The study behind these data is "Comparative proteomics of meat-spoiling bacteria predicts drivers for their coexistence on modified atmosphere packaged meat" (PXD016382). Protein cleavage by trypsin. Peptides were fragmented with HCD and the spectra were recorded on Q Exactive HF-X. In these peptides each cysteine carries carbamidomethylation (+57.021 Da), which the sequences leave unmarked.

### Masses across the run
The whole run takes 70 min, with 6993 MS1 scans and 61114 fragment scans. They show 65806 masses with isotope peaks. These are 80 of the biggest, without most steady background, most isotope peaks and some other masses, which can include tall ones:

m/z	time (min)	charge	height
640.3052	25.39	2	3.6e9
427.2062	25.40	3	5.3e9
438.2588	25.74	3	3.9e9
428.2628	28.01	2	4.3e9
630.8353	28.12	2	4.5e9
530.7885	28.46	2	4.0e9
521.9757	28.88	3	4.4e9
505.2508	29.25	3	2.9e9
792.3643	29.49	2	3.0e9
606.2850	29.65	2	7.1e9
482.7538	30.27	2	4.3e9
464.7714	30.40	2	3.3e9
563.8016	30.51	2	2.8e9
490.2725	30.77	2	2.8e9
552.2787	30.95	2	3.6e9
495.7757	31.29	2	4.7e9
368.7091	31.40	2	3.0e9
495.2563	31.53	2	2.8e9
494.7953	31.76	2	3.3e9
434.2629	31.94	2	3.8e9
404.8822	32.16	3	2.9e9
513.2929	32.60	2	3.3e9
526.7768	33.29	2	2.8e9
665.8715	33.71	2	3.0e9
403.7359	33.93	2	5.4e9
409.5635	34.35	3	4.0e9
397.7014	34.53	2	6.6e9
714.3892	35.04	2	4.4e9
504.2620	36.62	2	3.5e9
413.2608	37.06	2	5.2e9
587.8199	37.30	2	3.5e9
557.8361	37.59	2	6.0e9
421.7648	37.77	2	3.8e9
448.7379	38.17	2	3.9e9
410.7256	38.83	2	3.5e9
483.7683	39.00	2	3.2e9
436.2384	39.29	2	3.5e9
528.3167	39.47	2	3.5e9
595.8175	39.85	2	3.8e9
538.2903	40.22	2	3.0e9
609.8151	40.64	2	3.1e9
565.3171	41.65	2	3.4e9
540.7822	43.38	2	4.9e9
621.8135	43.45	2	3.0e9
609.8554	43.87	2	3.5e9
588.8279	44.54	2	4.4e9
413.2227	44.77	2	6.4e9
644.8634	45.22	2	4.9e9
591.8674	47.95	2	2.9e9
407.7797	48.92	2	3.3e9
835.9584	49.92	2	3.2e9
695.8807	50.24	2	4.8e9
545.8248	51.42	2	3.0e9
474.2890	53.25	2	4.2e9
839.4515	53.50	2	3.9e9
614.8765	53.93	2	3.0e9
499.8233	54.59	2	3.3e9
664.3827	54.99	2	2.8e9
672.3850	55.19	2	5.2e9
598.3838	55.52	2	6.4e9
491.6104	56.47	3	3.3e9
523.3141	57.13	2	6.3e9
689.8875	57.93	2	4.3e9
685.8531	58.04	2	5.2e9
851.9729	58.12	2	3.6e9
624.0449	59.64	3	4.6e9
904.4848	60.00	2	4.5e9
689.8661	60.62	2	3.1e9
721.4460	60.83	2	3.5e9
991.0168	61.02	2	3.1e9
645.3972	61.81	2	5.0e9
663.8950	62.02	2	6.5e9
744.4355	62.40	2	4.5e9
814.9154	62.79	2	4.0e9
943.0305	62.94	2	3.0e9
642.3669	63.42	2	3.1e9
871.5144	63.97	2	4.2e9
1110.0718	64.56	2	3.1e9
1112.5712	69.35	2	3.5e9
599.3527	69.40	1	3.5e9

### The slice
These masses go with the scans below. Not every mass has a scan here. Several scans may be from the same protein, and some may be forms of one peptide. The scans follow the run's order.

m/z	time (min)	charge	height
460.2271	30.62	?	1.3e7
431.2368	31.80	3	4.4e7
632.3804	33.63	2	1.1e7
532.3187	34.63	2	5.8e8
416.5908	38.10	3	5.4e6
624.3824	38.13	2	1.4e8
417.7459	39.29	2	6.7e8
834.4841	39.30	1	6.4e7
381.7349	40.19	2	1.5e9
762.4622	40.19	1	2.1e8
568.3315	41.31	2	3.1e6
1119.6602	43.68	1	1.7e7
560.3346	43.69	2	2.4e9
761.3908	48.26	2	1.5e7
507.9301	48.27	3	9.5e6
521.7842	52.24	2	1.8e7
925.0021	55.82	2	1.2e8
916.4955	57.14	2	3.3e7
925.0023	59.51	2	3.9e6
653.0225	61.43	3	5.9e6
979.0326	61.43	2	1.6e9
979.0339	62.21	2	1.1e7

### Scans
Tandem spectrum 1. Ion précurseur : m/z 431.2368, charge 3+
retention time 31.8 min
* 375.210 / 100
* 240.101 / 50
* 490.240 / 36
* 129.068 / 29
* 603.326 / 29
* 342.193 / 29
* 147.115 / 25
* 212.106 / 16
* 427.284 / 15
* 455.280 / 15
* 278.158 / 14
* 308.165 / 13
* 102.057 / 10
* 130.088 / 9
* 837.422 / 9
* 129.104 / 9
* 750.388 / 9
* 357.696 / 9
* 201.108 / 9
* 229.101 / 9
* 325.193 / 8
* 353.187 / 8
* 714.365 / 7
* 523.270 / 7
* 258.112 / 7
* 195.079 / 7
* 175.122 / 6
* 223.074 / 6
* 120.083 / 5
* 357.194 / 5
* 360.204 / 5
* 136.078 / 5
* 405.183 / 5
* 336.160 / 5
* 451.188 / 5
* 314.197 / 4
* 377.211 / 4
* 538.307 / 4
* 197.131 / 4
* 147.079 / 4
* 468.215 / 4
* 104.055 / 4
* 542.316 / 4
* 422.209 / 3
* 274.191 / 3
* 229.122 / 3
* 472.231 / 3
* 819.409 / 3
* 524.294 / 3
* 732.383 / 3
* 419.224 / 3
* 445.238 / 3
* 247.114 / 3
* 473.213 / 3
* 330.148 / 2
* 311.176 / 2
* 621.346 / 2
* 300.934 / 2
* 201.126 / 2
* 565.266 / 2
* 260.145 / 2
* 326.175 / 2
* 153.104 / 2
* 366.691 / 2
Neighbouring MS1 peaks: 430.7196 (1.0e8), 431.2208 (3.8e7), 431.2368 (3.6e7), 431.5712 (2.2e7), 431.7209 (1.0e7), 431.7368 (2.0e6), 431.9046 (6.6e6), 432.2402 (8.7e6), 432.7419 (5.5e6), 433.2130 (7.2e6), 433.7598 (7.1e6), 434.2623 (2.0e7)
Call: not identified

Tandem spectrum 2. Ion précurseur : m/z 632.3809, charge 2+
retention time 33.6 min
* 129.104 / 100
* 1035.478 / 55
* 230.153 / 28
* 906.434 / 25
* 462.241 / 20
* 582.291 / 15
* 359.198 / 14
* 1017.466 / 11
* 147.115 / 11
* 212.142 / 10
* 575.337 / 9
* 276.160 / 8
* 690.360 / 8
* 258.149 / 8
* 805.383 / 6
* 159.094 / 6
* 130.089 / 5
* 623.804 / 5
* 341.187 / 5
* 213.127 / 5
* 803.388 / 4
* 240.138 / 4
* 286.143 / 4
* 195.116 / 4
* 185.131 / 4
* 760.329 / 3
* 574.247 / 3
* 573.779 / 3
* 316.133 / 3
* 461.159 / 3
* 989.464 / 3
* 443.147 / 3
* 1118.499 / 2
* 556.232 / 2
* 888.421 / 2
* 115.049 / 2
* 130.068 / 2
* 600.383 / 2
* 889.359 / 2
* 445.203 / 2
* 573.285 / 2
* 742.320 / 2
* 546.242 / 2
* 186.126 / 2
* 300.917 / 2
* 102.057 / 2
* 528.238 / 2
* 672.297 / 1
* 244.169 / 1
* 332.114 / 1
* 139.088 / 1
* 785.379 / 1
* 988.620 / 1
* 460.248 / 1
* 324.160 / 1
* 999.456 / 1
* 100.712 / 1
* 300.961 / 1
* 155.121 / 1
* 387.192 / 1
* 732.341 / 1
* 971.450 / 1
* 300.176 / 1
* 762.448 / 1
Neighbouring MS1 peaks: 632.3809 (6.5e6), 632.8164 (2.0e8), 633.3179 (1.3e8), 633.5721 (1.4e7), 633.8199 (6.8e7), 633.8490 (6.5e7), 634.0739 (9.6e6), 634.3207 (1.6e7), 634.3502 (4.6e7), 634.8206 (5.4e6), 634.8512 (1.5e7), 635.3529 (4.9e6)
Call: KM(+15.99)ILTQTALTK
Estimated confidence: probable
Also possible: none close
Protein: Large ribosomal subunit protein uL4 (rplD, A0A2R7ZTU5)
Assigned peaks:
130.09 → y(1)-NH3
147.12 → y(1)
230.15 → y(2)-H2O
762.45 → y(7)
988.62 → y(9)

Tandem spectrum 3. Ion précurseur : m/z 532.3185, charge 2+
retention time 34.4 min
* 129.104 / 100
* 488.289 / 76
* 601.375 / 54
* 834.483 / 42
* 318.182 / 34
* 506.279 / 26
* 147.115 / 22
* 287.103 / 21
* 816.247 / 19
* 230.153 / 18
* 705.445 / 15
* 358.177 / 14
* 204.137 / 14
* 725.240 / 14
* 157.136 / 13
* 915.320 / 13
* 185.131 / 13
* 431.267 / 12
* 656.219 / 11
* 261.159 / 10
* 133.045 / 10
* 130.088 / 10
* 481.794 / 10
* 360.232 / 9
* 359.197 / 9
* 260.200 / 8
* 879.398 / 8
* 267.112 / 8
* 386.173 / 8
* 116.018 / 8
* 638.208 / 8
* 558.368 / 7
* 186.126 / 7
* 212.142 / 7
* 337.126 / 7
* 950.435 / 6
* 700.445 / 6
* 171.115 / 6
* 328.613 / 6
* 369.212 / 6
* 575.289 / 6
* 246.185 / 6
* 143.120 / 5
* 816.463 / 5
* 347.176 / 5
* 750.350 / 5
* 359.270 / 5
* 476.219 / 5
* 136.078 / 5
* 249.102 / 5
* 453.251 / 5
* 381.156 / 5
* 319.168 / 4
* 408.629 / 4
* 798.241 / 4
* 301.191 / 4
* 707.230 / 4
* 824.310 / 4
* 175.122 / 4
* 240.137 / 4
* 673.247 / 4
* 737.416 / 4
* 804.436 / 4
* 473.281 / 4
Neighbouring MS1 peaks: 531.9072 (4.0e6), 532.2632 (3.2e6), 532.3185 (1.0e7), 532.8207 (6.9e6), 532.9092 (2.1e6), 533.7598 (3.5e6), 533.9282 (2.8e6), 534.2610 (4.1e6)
Call: TKEFAQVLK
Estimated confidence: secure
Also possible: none close
Protein: Large ribosomal subunit protein uL4 (rplD, A0A2R7ZTU5)
Assigned peaks:
129.10 → y(1)-H2O
130.09 → y(1)-NH3
147.12 → y(1)
212.14 → b(2)-H2O
230.15 → b(2)
260.20 → y(2)
359.20 → b(3)
359.27 → y(3)
473.28 → y(8)-NH3++
481.79 → y(8)++
558.37 → y(5)
705.45 → y(6)
804.44 → b(7)
834.48 → y(7)
Probably mixed in: LAEEDPSFR, 2+, precursor 532.26. Ions: y(1) 175.12, b(2) 185.13, y(4) 506.28, y(6) 750.35, y(7) 879.40, y(8) 950.44

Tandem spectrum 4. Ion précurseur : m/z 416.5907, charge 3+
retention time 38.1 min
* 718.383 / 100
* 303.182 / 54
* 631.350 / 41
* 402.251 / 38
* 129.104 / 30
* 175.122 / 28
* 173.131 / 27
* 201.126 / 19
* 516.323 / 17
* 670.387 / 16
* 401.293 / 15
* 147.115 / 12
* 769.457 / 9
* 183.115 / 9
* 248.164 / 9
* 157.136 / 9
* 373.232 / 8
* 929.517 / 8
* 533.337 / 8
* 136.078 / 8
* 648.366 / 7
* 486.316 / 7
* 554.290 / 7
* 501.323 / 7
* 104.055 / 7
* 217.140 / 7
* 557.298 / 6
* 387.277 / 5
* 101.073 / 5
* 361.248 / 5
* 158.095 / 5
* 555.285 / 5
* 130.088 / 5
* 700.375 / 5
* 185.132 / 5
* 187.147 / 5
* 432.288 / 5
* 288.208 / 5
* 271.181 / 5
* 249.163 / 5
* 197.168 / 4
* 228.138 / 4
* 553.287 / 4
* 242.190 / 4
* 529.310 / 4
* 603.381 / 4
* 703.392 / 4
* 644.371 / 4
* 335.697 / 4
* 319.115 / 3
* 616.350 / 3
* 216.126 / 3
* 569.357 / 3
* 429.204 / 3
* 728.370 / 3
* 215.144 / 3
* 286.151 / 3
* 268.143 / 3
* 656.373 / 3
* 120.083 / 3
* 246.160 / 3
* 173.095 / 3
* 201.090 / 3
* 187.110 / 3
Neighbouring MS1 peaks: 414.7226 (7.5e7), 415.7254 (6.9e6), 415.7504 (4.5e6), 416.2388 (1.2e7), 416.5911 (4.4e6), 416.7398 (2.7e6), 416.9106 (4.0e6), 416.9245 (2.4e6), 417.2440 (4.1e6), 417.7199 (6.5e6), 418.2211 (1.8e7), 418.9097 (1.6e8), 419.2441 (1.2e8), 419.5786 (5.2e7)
Call: KMILTQTALTK
Estimated confidence: probable
Also possible: none close
Protein: Large ribosomal subunit protein uL4 (rplD, A0A2R7ZTU5)
Assigned peaks:
101.07 → imm. Q
104.06 → imm. M
129.10 → y(1)-H2O
130.09 → y(1)-NH3
147.12 → y(1)
248.16 → y(2)
361.25 → y(3)
373.23 → b(3)
432.29 → y(4)
486.32 → b(4)
533.34 → y(5)
569.36 → b(5)-H2O
644.37 → y(6)-NH3
Probably mixed in: ISDDIIR, 2+, precursor 416.24. Ions: y(1) 175.12, b(2) 201.13, y(2) 288.21, y(3) 401.29, y(4) 516.32, y(5) 631.35, y(6) 718.38

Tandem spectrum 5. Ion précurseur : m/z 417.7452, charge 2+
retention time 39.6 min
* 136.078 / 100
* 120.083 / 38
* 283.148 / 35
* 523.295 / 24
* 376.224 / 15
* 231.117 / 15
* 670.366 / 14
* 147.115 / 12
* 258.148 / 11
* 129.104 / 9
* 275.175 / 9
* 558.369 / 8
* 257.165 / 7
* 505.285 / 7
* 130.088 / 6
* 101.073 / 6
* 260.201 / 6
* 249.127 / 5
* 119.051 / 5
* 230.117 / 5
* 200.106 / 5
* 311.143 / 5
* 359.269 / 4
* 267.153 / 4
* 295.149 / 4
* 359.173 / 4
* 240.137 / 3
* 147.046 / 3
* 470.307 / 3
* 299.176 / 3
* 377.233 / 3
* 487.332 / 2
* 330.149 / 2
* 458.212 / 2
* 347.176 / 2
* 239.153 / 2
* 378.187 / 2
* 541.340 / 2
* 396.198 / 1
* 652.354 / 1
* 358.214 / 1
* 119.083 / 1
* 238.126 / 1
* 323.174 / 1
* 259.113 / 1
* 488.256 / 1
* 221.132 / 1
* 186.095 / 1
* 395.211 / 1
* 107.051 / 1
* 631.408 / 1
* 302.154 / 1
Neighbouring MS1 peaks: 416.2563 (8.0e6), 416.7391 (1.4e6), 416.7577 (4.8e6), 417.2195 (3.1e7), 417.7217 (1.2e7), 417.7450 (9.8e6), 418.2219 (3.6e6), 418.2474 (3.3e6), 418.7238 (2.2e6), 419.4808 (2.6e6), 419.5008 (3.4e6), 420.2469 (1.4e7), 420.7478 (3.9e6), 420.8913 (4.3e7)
Relative to scan 3, the neutral mass is about 229.15 Da lighter. The peaks in common include that scan's y(1), y(2), y(3) and y(5).
Call: EFAQVLK
Estimated confidence: secure
Also possible: none close
Protein: Large ribosomal subunit protein uL4 (rplD, A0A2R7ZTU5)
Assigned peaks:
101.07 → imm. Q
120.08 → imm. F
129.10 → y(1)-H2O
130.09 → y(1)-NH3
147.12 → y(1)
249.13 → a(2)
259.11 → b(2)-H2O
260.20 → y(2)
299.18 → int(AQV)
330.15 → b(3)-H2O
347.18 → int(FAQ)
359.27 → y(3)
458.21 → b(4)-H2O
470.31 → y(4)-NH3
487.33 → y(4)
541.34 → y(5)-NH3
558.37 → y(5)
670.37 → b(6)-H2O

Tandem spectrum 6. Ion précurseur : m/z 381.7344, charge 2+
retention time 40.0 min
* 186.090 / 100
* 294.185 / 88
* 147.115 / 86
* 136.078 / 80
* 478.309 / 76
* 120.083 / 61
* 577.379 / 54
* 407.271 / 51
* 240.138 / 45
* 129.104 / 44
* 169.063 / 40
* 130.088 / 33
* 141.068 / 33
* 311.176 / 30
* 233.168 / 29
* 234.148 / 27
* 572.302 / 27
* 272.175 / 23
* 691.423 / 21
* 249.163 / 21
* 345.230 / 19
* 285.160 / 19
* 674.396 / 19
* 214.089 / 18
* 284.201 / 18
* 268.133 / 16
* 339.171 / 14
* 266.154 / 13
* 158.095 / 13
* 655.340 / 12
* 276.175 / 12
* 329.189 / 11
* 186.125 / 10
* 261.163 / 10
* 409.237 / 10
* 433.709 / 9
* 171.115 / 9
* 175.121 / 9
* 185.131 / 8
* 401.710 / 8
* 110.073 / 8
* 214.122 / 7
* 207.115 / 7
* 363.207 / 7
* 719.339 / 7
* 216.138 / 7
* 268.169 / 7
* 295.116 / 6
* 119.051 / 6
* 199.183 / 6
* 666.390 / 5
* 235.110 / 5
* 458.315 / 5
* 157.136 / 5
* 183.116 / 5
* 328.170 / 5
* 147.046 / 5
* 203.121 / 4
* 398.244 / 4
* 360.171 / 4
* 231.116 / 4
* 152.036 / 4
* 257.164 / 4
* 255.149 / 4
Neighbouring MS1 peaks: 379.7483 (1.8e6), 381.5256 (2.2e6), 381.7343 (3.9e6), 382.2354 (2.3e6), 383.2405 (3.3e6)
Call: ANVALFK
Estimated confidence: secure
Also possible: none close
Protein: Large ribosomal subunit protein uL4 (rplD, A0A2R7ZTU5)
Assigned peaks:
120.08 → imm. F
129.10 → y(1)-H2O
130.09 → y(1)-NH3
147.12 → y(1)
157.14 → int(AL-CO)
158.10 → a(2)
169.06 → b(2)-NH3
171.12 → int(VA)
185.13 → int(AL)
186.09 → b(2)
186.13 → int(NV-CO)
214.12 → int(NV)
233.17 → int(LF-CO)
257.16 → a(3)
261.16 → int(LF)
268.13 → b(3)-NH3
276.18 → y(2)-H2O
284.20 → int(VAL)
285.16 → b(3)
294.19 → y(2)
339.17 → b(4)-NH3
398.24 → int(NVAL)
407.27 → y(3)
478.31 → y(4)
577.38 → y(5)
674.40 → y(6)-NH3
691.42 → y(6)

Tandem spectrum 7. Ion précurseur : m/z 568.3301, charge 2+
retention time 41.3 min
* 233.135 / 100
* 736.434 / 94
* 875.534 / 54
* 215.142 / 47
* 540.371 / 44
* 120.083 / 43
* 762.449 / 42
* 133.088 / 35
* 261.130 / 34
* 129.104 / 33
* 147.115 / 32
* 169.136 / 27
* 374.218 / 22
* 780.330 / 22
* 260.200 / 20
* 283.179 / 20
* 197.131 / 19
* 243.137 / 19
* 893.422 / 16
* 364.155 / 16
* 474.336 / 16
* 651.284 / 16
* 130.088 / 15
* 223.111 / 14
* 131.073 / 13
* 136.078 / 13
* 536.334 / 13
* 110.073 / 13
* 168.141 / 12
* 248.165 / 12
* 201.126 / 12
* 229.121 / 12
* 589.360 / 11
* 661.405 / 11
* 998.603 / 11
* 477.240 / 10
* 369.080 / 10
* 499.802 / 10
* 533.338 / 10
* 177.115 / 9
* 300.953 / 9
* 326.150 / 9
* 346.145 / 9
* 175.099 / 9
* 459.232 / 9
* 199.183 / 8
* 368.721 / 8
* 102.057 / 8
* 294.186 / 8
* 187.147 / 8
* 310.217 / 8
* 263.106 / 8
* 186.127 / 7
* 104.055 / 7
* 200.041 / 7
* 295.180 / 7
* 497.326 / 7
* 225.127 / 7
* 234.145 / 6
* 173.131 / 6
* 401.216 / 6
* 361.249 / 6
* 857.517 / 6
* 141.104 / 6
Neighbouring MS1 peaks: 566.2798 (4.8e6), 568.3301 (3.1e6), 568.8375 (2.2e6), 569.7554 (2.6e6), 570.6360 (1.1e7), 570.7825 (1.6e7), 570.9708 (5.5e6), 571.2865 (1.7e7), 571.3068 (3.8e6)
Against scan 4, this peptide measures about 112.10 Da lighter. Shared peaks include that scan's y(1), y(2), y(3) and y(5). Moved by the same mass: scan 4's b(3) to 261.13 (b(2) here), b(4) to 374.22 (b(3) here).
Call: M(+15.99)ILTQTALTK
Estimated confidence: secure
Also possible: none close
Protein: Large ribosomal subunit protein uL4 (rplD, A0A2R7ZTU5)
Assigned peaks:
104.06 → imm. M
129.10 → y(1)-H2O
130.09 → y(1)-NH3
147.12 → y(1)
197.13 → b(2)-CH4SO
233.14 → a(2)
248.17 → y(2)
261.13 → b(2)
310.22 → b(3)-CH4SO
361.25 → y(3)
374.22 → b(3)
533.34 → y(5)
536.33 → precursor-CH4SO++
661.41 → y(6)
762.45 → y(7)
857.52 → y(8)-H2O
875.53 → y(8)

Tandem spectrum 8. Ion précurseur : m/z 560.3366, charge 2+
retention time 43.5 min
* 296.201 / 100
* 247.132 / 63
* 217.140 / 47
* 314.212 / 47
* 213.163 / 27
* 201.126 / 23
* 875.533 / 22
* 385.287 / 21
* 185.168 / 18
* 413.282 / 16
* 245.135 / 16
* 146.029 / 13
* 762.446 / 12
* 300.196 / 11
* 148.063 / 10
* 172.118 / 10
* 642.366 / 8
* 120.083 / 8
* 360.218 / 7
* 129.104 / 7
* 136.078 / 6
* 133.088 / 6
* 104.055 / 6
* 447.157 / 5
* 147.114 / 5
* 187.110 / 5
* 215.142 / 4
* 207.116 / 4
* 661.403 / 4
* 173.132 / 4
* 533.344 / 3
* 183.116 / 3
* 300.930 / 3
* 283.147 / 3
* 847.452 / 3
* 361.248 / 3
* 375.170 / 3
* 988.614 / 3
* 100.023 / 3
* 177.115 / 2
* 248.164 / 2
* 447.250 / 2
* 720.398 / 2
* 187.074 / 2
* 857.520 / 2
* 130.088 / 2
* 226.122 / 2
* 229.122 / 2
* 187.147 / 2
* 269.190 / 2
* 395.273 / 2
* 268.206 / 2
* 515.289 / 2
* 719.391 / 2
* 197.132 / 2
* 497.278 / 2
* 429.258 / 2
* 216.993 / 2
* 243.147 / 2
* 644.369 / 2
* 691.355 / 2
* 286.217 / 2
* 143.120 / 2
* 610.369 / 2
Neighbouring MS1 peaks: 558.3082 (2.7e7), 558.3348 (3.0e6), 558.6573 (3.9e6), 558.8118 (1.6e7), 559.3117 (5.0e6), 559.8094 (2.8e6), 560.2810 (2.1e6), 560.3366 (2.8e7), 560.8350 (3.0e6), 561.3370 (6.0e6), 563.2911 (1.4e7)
Compared with scan 7, the neutral mass is about 15.99 Da lighter. Recurring here: scan 7's y(1), y(2), y(3), y(5), y(6), y(7) and y(8).
Call: MILTQTALTK
Estimated confidence: secure
Also possible: none close
Protein: Large ribosomal subunit protein uL4 (rplD, A0A2R7ZTU5)
Assigned peaks:
104.06 → imm. M
129.10 → y(1)-H2O
130.09 → y(1)-NH3
147.11 → y(1)
217.14 → a(2)
245.14 → b(2)
248.16 → y(2)
361.25 → y(3)
429.26 → y(8)-H2O++
533.34 → y(5)
644.37 → y(6)-NH3
661.40 → y(6)
762.45 → y(7)
857.52 → y(8)-H2O
875.53 → y(8)
988.61 → y(9)

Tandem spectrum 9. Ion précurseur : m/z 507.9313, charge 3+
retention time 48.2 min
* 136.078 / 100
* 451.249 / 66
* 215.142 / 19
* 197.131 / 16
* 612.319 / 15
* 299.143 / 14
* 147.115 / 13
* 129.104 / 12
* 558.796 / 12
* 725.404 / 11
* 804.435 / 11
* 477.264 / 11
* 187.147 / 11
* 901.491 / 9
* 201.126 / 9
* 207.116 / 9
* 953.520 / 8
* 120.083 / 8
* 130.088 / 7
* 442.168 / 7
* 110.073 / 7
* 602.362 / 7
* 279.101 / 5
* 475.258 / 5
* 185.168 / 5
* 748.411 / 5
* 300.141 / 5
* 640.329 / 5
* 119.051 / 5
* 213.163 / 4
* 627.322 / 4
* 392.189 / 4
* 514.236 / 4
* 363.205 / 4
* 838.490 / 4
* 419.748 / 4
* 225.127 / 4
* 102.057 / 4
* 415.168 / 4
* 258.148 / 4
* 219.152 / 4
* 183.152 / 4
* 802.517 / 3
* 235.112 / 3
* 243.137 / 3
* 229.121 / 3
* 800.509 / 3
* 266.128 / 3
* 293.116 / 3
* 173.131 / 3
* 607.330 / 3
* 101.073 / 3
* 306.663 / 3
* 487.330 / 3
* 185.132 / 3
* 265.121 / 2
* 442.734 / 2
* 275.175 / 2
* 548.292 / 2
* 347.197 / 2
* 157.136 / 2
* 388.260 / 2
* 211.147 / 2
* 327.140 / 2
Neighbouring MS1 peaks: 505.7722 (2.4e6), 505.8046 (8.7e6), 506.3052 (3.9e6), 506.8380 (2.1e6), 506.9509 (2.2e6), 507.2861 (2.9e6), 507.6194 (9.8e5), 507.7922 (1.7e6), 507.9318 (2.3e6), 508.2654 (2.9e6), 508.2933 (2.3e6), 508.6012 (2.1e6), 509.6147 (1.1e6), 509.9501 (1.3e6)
Call: ELYYDIIHQAEK
Estimated confidence: secure
Also possible: none close
Protein: Thermonuclease (CKN69_08075, A0A2R8A003)
Assigned peaks:
101.07 → imm. Q
102.06 → a(1)
110.07 → imm. H
129.10 → y(1)-H2O
130.09 → y(1)-NH3
136.08 → imm. Y
147.12 → y(1)
201.13 → int(DI-CO)
215.14 → a(2)
225.13 → b(2)-H2O
229.12 → int(DI)
243.14 → b(2)
258.15 → y(2)-H2O
266.13 → int(HQ)
279.10 → int(YD)
299.14 → int(YY-CO)
306.66 → y(5)++
327.14 → int(YY)
347.20 → y(3)
363.21 → y(6)++
392.19 → int(YDI)
419.75 → y(7)++
442.17 → int(YYD)
475.26 → y(4)
477.26 → y(8)++
558.80 → y(9)++
612.32 → y(5)
640.33 → y(10)++
725.40 → y(6)
838.49 → y(7)
953.52 → y(8)

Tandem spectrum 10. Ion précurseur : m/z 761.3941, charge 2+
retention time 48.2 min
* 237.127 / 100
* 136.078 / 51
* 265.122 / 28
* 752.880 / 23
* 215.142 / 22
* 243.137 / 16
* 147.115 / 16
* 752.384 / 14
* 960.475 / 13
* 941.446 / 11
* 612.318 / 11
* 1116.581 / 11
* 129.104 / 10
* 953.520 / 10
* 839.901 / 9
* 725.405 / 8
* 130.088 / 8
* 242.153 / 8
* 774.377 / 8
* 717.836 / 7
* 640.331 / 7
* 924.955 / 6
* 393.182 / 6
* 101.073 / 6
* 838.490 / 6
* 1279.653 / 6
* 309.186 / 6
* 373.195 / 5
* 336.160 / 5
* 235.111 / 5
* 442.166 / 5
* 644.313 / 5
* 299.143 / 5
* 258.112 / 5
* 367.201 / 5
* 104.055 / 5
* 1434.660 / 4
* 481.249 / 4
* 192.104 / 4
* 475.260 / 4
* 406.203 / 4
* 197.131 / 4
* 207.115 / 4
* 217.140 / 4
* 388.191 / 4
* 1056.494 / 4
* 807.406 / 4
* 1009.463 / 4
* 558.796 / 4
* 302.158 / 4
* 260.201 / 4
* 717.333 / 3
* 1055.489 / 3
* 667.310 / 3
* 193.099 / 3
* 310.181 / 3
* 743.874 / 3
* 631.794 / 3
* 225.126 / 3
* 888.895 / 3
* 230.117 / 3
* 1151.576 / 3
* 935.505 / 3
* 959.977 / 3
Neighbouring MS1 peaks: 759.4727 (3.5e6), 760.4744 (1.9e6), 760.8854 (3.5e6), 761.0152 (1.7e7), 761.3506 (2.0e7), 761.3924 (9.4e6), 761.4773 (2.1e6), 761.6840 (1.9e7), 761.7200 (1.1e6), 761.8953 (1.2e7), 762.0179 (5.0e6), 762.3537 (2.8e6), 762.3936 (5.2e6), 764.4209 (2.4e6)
The same neutral mass as scan 9, in a different charge state and at about the same time. The peaks in common include that scan's y(1), y(4), y(5), y(6), y(7), y(8), y(9)++ and y(10)++.
Call: ELYYDIIHQAEK
Estimated confidence: secure
Also possible: none close
Protein: Thermonuclease (CKN69_08075, A0A2R8A003)
Assigned peaks:
101.07 → imm. Q
129.10 → y(1)-H2O
130.09 → y(1)-NH3
136.08 → imm. Y
147.12 → y(1)
215.14 → a(2)
225.13 → b(2)-H2O
243.14 → b(2)
388.19 → b(3)-H2O
406.20 → b(3)
442.17 → int(YYD)
475.26 → y(4)
558.80 → y(9)++
612.32 → y(5)
640.33 → y(10)++
725.41 → y(6)
752.38 → precursor-H2O++
752.88 → precursor-NH3++
838.49 → y(7)
935.51 → y(8)-H2O
953.52 → y(8)
1116.58 → y(9)
1279.65 → y(10)

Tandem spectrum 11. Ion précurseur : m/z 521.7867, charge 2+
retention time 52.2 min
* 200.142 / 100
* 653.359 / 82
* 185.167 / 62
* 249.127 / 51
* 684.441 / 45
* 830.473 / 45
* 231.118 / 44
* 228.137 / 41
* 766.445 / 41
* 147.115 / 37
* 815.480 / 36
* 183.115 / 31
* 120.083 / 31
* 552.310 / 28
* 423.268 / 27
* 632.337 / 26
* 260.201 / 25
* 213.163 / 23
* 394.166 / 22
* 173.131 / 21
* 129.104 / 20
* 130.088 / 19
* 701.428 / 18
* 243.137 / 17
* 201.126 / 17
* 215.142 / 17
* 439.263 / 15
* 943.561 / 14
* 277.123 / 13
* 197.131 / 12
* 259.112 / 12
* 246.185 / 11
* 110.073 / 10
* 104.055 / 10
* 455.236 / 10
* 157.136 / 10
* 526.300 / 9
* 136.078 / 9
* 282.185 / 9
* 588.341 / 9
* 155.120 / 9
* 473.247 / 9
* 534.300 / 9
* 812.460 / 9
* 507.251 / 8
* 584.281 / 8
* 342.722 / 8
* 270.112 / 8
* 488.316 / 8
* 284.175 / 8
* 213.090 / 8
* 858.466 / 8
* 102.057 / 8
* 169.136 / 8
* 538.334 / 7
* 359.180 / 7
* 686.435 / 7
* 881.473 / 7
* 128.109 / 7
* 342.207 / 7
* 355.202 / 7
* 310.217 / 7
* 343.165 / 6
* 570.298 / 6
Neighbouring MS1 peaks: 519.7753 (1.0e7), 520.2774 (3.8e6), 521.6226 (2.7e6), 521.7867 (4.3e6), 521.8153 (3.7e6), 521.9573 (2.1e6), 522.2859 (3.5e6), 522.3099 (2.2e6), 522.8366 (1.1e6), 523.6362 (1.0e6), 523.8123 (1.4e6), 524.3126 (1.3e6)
Call: EFLTEYLK
Estimated confidence: secure
Also possible: none close
Protein: Thermonuclease (CKN69_08075, A0A2R8A003)
Assigned peaks:
102.06 → a(1)
120.08 → imm. F
129.10 → y(1)-H2O
130.09 → y(1)-NH3
136.08 → imm. Y
147.12 → y(1)
249.13 → a(2)
259.11 → b(2)-H2O
260.20 → y(2)
277.12 → b(2)
394.17 → int(TEY)
423.27 → y(3)
473.25 → b(4)-H2O
507.25 → int(LTEY)
534.30 → y(4)-H2O
552.31 → y(4)
653.36 → y(5)
766.45 → y(6)

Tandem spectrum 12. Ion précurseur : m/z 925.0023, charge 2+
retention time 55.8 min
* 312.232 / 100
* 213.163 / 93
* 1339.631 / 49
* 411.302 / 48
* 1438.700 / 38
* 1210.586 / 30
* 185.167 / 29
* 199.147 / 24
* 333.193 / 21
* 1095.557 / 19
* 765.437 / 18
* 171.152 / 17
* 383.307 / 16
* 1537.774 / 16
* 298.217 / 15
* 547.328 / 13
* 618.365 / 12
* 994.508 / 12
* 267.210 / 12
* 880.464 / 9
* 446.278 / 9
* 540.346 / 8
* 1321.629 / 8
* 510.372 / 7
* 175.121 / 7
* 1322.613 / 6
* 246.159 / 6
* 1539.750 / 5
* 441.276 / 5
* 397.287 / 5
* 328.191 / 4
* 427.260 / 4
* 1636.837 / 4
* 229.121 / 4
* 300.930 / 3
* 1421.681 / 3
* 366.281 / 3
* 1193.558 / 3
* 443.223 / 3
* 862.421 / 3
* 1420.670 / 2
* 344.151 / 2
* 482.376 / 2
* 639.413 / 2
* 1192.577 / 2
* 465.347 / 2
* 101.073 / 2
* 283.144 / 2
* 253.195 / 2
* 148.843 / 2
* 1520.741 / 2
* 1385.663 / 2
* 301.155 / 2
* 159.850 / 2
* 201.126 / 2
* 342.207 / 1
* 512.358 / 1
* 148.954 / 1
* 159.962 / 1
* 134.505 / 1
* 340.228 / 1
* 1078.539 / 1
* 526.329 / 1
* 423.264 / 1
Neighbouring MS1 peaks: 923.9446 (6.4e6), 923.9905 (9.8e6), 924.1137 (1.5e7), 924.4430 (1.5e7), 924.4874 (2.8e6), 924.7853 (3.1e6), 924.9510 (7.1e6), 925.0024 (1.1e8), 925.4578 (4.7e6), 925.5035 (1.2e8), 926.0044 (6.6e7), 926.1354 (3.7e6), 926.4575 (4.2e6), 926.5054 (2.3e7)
Call: VLVVVEDTNDFATLSAR
Estimated confidence: secure
Also possible: none close
Protein: Large ribosomal subunit protein uL4 (rplD, A0A2R7ZTU5)
Assigned peaks:
171.15 → int(VV-CO)
175.12 → y(1)
185.17 → a(2)
199.15 → int(VV)
201.13 → int(LS)
213.16 → b(2)
229.12 → int(VE)
246.16 → y(2)
298.22 → int(VVV)
312.23 → b(3)
328.19 → int(VVE)
333.19 → y(3)
344.15 → int(VED)
383.31 → a(4)
411.30 → b(4)
427.26 → int(VVVE)
443.22 → int(VVED)
446.28 → y(4)
482.38 → a(5)
510.37 → b(5)
547.33 → y(5)
618.37 → y(6)
639.41 → b(6)
765.44 → y(7)
880.46 → y(8)
994.51 → y(9)
1078.54 → y(10)-NH3
1095.56 → y(10)
1192.58 → y(11)-H2O
1193.56 → y(11)-NH3
1210.59 → y(11)
1321.63 → y(12)-H2O
1322.61 → y(12)-NH3
1339.63 → y(12)
1421.68 → y(13)-NH3
1438.70 → y(13)
1520.74 → y(14)-NH3
1537.77 → y(14)
1636.84 → y(15)

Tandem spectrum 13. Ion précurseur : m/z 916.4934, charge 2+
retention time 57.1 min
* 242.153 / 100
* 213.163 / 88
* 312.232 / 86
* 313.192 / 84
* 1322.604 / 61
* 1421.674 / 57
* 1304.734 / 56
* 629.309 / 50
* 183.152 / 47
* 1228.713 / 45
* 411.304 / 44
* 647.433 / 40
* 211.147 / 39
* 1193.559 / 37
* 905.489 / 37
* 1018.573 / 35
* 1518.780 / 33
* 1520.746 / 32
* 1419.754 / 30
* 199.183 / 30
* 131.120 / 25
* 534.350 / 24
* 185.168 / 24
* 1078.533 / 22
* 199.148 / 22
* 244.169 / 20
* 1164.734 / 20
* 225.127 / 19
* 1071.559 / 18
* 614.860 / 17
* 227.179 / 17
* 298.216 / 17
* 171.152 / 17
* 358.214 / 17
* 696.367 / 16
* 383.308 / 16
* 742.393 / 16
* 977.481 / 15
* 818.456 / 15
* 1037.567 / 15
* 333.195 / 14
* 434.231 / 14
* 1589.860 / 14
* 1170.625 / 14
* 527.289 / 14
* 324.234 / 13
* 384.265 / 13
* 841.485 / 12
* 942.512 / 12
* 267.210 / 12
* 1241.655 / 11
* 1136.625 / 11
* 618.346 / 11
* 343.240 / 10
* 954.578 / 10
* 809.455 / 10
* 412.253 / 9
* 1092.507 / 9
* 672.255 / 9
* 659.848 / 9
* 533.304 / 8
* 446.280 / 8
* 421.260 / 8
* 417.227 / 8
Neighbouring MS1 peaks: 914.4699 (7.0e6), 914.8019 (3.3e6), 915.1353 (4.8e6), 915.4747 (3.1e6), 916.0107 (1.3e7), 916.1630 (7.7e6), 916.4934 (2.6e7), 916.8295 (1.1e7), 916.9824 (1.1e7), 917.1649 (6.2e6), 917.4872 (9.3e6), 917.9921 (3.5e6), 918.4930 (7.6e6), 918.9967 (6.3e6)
Against scan 12, this peptide measures about 17.02 Da lighter. Shared peaks include scan 12's b(2), b(3), b(4), y(3) and y(4). Moved by the same mass: that scan's y(9) to 977.48, y(10) to 1078.53, y(11) to 1193.56, y(12) to 1322.60, y(13) to 1421.67.
Call: VLVVVEDTN(-17.03)DFATLSAR
Estimated confidence: favoured
Also possible: none close
Protein: Large ribosomal subunit protein uL4 (rplD, A0A2R7ZTU5), if the peptide is right
Assigned peaks:
185.17 → a(2)
213.16 → b(2)
298.22 → int(VVV)
312.23 → b(3)
333.20 → y(3)
383.31 → a(4)
411.30 → b(4)
446.28 → y(4)
977.48 → y(9)
1078.53 → y(10)
1193.56 → y(11)
1322.60 → y(12)
1421.67 → y(13)
1520.75 → y(14)

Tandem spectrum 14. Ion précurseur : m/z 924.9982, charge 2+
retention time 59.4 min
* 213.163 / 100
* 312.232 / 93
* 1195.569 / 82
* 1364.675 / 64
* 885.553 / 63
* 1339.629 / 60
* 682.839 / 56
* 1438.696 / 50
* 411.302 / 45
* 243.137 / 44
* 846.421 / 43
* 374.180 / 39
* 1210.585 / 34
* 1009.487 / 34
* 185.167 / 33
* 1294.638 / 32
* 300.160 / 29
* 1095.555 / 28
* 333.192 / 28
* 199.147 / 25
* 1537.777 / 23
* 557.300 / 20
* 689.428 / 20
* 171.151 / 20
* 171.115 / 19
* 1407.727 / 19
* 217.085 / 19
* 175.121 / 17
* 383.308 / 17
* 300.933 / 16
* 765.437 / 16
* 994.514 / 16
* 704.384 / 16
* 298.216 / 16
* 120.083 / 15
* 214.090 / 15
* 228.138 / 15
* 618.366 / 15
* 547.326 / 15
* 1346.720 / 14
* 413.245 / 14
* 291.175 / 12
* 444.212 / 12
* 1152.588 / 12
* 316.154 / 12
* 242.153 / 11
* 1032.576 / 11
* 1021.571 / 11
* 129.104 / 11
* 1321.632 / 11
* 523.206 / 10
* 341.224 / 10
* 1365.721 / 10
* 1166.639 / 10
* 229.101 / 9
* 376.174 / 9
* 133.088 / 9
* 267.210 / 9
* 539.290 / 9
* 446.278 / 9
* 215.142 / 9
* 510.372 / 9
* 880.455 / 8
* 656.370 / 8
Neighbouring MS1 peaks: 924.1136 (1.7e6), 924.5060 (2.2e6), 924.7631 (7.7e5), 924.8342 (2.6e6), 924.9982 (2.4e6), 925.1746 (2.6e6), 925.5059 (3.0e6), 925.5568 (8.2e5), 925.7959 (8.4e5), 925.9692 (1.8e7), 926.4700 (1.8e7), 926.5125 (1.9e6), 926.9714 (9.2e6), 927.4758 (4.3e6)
Same precursor as scan 12, but 4 min later. The peaks in common include scan 12's y(7), y(8), y(9), y(10), y(11), y(12), y(13) and y(14).
Call: VLVVVEDTNDFATLSAR
Estimated confidence: secure
Also possible: none close
Protein: Large ribosomal subunit protein uL4 (rplD, A0A2R7ZTU5)
Assigned peaks:
120.08 → imm. F
175.12 → y(1)
185.17 → a(2)
213.16 → b(2)
298.22 → int(VVV)
312.23 → b(3)
333.19 → y(3)
383.31 → a(4)
411.30 → b(4)
446.28 → y(4)
510.37 → b(5)
547.33 → y(5)
618.37 → y(6)
765.44 → y(7)
880.46 → y(8)
994.51 → y(9)
1095.56 → y(10)
1210.59 → y(11)
1321.63 → y(12)-H2O
1339.63 → y(12)
1438.70 → y(13)
1537.78 → y(14)
Probably mixed in: SEVQLVWYPAWTTDR, 2+, precursor 925.97. Ions: b(2) 217.09, b(3) 316.15, b(4) 444.21, b(5) 557.30, b(6) 656.37, y(7) 846.42, y(8) 1009.49, y(9) 1195.57, y(10) 1294.64, y(11) 1407.73

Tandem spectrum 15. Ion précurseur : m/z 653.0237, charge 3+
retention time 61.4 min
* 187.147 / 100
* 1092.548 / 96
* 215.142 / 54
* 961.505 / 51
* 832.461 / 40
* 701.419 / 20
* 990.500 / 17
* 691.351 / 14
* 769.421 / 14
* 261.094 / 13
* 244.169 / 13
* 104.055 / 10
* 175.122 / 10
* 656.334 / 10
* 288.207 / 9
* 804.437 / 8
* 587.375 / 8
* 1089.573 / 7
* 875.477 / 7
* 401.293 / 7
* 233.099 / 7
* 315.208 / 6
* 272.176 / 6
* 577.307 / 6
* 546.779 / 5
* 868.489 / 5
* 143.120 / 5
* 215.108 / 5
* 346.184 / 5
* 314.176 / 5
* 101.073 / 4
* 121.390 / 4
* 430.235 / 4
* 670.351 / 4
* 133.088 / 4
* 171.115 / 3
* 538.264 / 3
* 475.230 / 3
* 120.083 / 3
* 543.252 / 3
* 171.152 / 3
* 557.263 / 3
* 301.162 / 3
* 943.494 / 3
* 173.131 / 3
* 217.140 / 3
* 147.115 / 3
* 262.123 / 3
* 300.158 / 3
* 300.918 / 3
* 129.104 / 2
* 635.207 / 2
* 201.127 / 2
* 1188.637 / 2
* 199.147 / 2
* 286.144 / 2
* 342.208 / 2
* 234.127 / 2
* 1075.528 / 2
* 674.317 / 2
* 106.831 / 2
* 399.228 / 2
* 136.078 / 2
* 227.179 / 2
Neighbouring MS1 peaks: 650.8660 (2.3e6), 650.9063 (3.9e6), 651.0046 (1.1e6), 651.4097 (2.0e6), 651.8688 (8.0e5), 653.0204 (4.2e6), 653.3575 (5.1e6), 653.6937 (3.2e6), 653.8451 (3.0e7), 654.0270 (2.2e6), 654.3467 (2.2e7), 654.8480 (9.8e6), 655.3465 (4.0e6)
Call: VAEQDLIVVDALNFDAPK
Estimated confidence: secure
Also possible: none close
Protein: Large ribosomal subunit protein uL4 (rplD, A0A2R7ZTU5)
Assigned peaks:
101.07 → imm. Q
120.08 → imm. F
129.10 → y(1)-H2O
143.12 → a(2)
147.12 → y(1)
171.12 → b(2)
244.17 → y(2)
286.14 → int(VDA)
300.16 → b(3)
314.18 → int(VVD)
315.21 → y(3)
342.21 → int(DLI)
399.23 → int(VDAL)
430.24 → y(4)
543.25 → b(5)
577.31 → y(5)
656.33 → b(6)
674.32 → y(6)-NH3
691.35 → y(6)
769.42 → b(7)
804.44 → y(7)
868.49 → b(8)
875.48 → y(8)
990.50 → y(9)
1089.57 → y(10)
1188.64 → y(11)
Probably mixed in: TLMEMNWLLR, 2+, precursor 653.85. Ions: y(1) 175.12, b(2) 215.14, y(2) 288.21, b(3) 346.18, y(3) 401.29, b(4) 475.23, y(4) 587.38, y(5) 701.42, y(6) 832.46, y(7) 961.51, y(8) 1092.55

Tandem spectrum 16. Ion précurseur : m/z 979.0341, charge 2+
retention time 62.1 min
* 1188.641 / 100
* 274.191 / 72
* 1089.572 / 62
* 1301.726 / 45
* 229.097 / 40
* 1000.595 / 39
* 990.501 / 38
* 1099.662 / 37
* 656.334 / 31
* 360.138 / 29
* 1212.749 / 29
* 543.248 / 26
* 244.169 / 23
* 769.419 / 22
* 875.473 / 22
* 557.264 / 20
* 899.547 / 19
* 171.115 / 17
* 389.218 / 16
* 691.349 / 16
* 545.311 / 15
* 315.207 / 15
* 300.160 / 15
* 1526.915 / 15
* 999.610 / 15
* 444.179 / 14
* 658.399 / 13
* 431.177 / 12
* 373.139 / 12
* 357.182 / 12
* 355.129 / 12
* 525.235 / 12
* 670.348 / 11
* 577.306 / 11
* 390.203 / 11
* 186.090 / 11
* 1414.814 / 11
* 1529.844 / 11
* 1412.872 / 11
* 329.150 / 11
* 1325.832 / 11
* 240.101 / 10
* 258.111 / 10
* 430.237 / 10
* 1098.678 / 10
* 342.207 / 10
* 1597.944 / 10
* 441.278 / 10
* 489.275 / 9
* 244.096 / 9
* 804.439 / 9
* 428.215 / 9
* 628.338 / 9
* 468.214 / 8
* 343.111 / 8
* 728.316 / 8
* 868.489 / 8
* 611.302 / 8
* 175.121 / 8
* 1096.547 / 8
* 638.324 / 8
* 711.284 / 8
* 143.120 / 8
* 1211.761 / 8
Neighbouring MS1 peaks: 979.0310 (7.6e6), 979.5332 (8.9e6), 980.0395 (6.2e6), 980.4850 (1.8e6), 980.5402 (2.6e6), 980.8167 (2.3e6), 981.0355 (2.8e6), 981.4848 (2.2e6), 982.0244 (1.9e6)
Same neutral mass as scan 15, in a different charge state. Recurring here: that scan's y(4), y(5), y(6), y(7), y(8), y(9), y(10) and y(11).
Call: VAEQDLIVVDALNFDAPK
Estimated confidence: secure
Also possible: none close
Protein: Large ribosomal subunit protein uL4 (rplD, A0A2R7ZTU5)
Assigned peaks:
143.12 → a(2)
171.12 → b(2)
240.10 → int(EQ-H2O)
244.10 → int(QD)
244.17 → y(2)
258.11 → int(EQ)
300.16 → b(3)
315.21 → y(3)
329.15 → int(AEQ)
342.21 → int(DLI)
355.13 → int(EQD-H2O)
357.18 → int(QDL)
373.14 → int(EQD)
430.24 → y(4)
441.28 → int(DLIV)
444.18 → int(AEQD)
525.24 → b(5)-H2O
543.25 → b(5)
577.31 → y(5)
628.34 → a(6)
638.32 → b(6)-H2O
656.33 → b(6)
691.35 → y(6)
769.42 → b(7)
804.44 → y(7)
868.49 → b(8)
875.47 → y(8)
990.50 → y(9)
1089.57 → y(10)
1188.64 → y(11)
1301.73 → y(12)
1414.81 → y(13)
1529.84 → y(14)
Probably mixed in: NNMANSLLVTGAILGVNVR, 2+, precursor 978.55. Ions: y(1) 175.12, b(2) 229.10, y(2) 274.19, b(3) 360.14, b(4) 431.18, y(10) 999.61, y(11) 1098.68, y(12) 1211.76

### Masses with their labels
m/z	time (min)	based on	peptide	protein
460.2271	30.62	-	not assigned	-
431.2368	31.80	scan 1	not assigned	-
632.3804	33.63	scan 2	KM(+15.99)ILTQTALTK	rplD
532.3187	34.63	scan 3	TKEFAQVLK	rplD
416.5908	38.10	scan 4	KMILTQTALTK	rplD
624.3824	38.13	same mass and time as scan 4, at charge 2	KMILTQTALTK	rplD
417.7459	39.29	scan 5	EFAQVLK	rplD
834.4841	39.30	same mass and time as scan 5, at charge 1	EFAQVLK	rplD
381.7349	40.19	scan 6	ANVALFK	rplD
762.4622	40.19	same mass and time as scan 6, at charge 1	ANVALFK	rplD
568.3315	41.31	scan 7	M(+15.99)ILTQTALTK	rplD
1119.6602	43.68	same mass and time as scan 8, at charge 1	MILTQTALTK	rplD
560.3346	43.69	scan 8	MILTQTALTK	rplD
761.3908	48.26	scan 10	ELYYDIIHQAEK	Thermonuclease (A0A2R8A003)
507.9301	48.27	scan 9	ELYYDIIHQAEK	Thermonuclease (A0A2R8A003)
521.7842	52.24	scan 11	EFLTEYLK	Thermonuclease (A0A2R8A003)
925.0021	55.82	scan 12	VLVVVEDTNDFATLSAR	rplD
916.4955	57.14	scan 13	VLVVVEDTN(-17.03)DFATLSAR (uncertain)	rplD, if the peptide is right
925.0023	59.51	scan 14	VLVVVEDTNDFATLSAR	rplD
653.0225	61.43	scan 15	VAEQDLIVVDALNFDAPK	rplD
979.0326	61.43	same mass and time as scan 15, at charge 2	VAEQDLIVVDALNFDAPK	rplD
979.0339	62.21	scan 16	VAEQDLIVVDALNFDAPK	rplD

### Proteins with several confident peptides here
- Scans 2, 3, 4, 5, 6, 7, 8, 12, 14, 15 and 16: 7 peptides of Large ribosomal subunit protein uL4 (rplD, A0A2R7ZTU5). These scans cover residues 2-8, 118-144, 152-168 and 191-201 of its 207 residues. Scan 13 may belong here too.
- Scans 9, 10 and 11: 2 peptides of Thermonuclease (CKN69_08075, A0A2R8A003). These scans cover residues 91-98 and 149-160 of its 192 residues.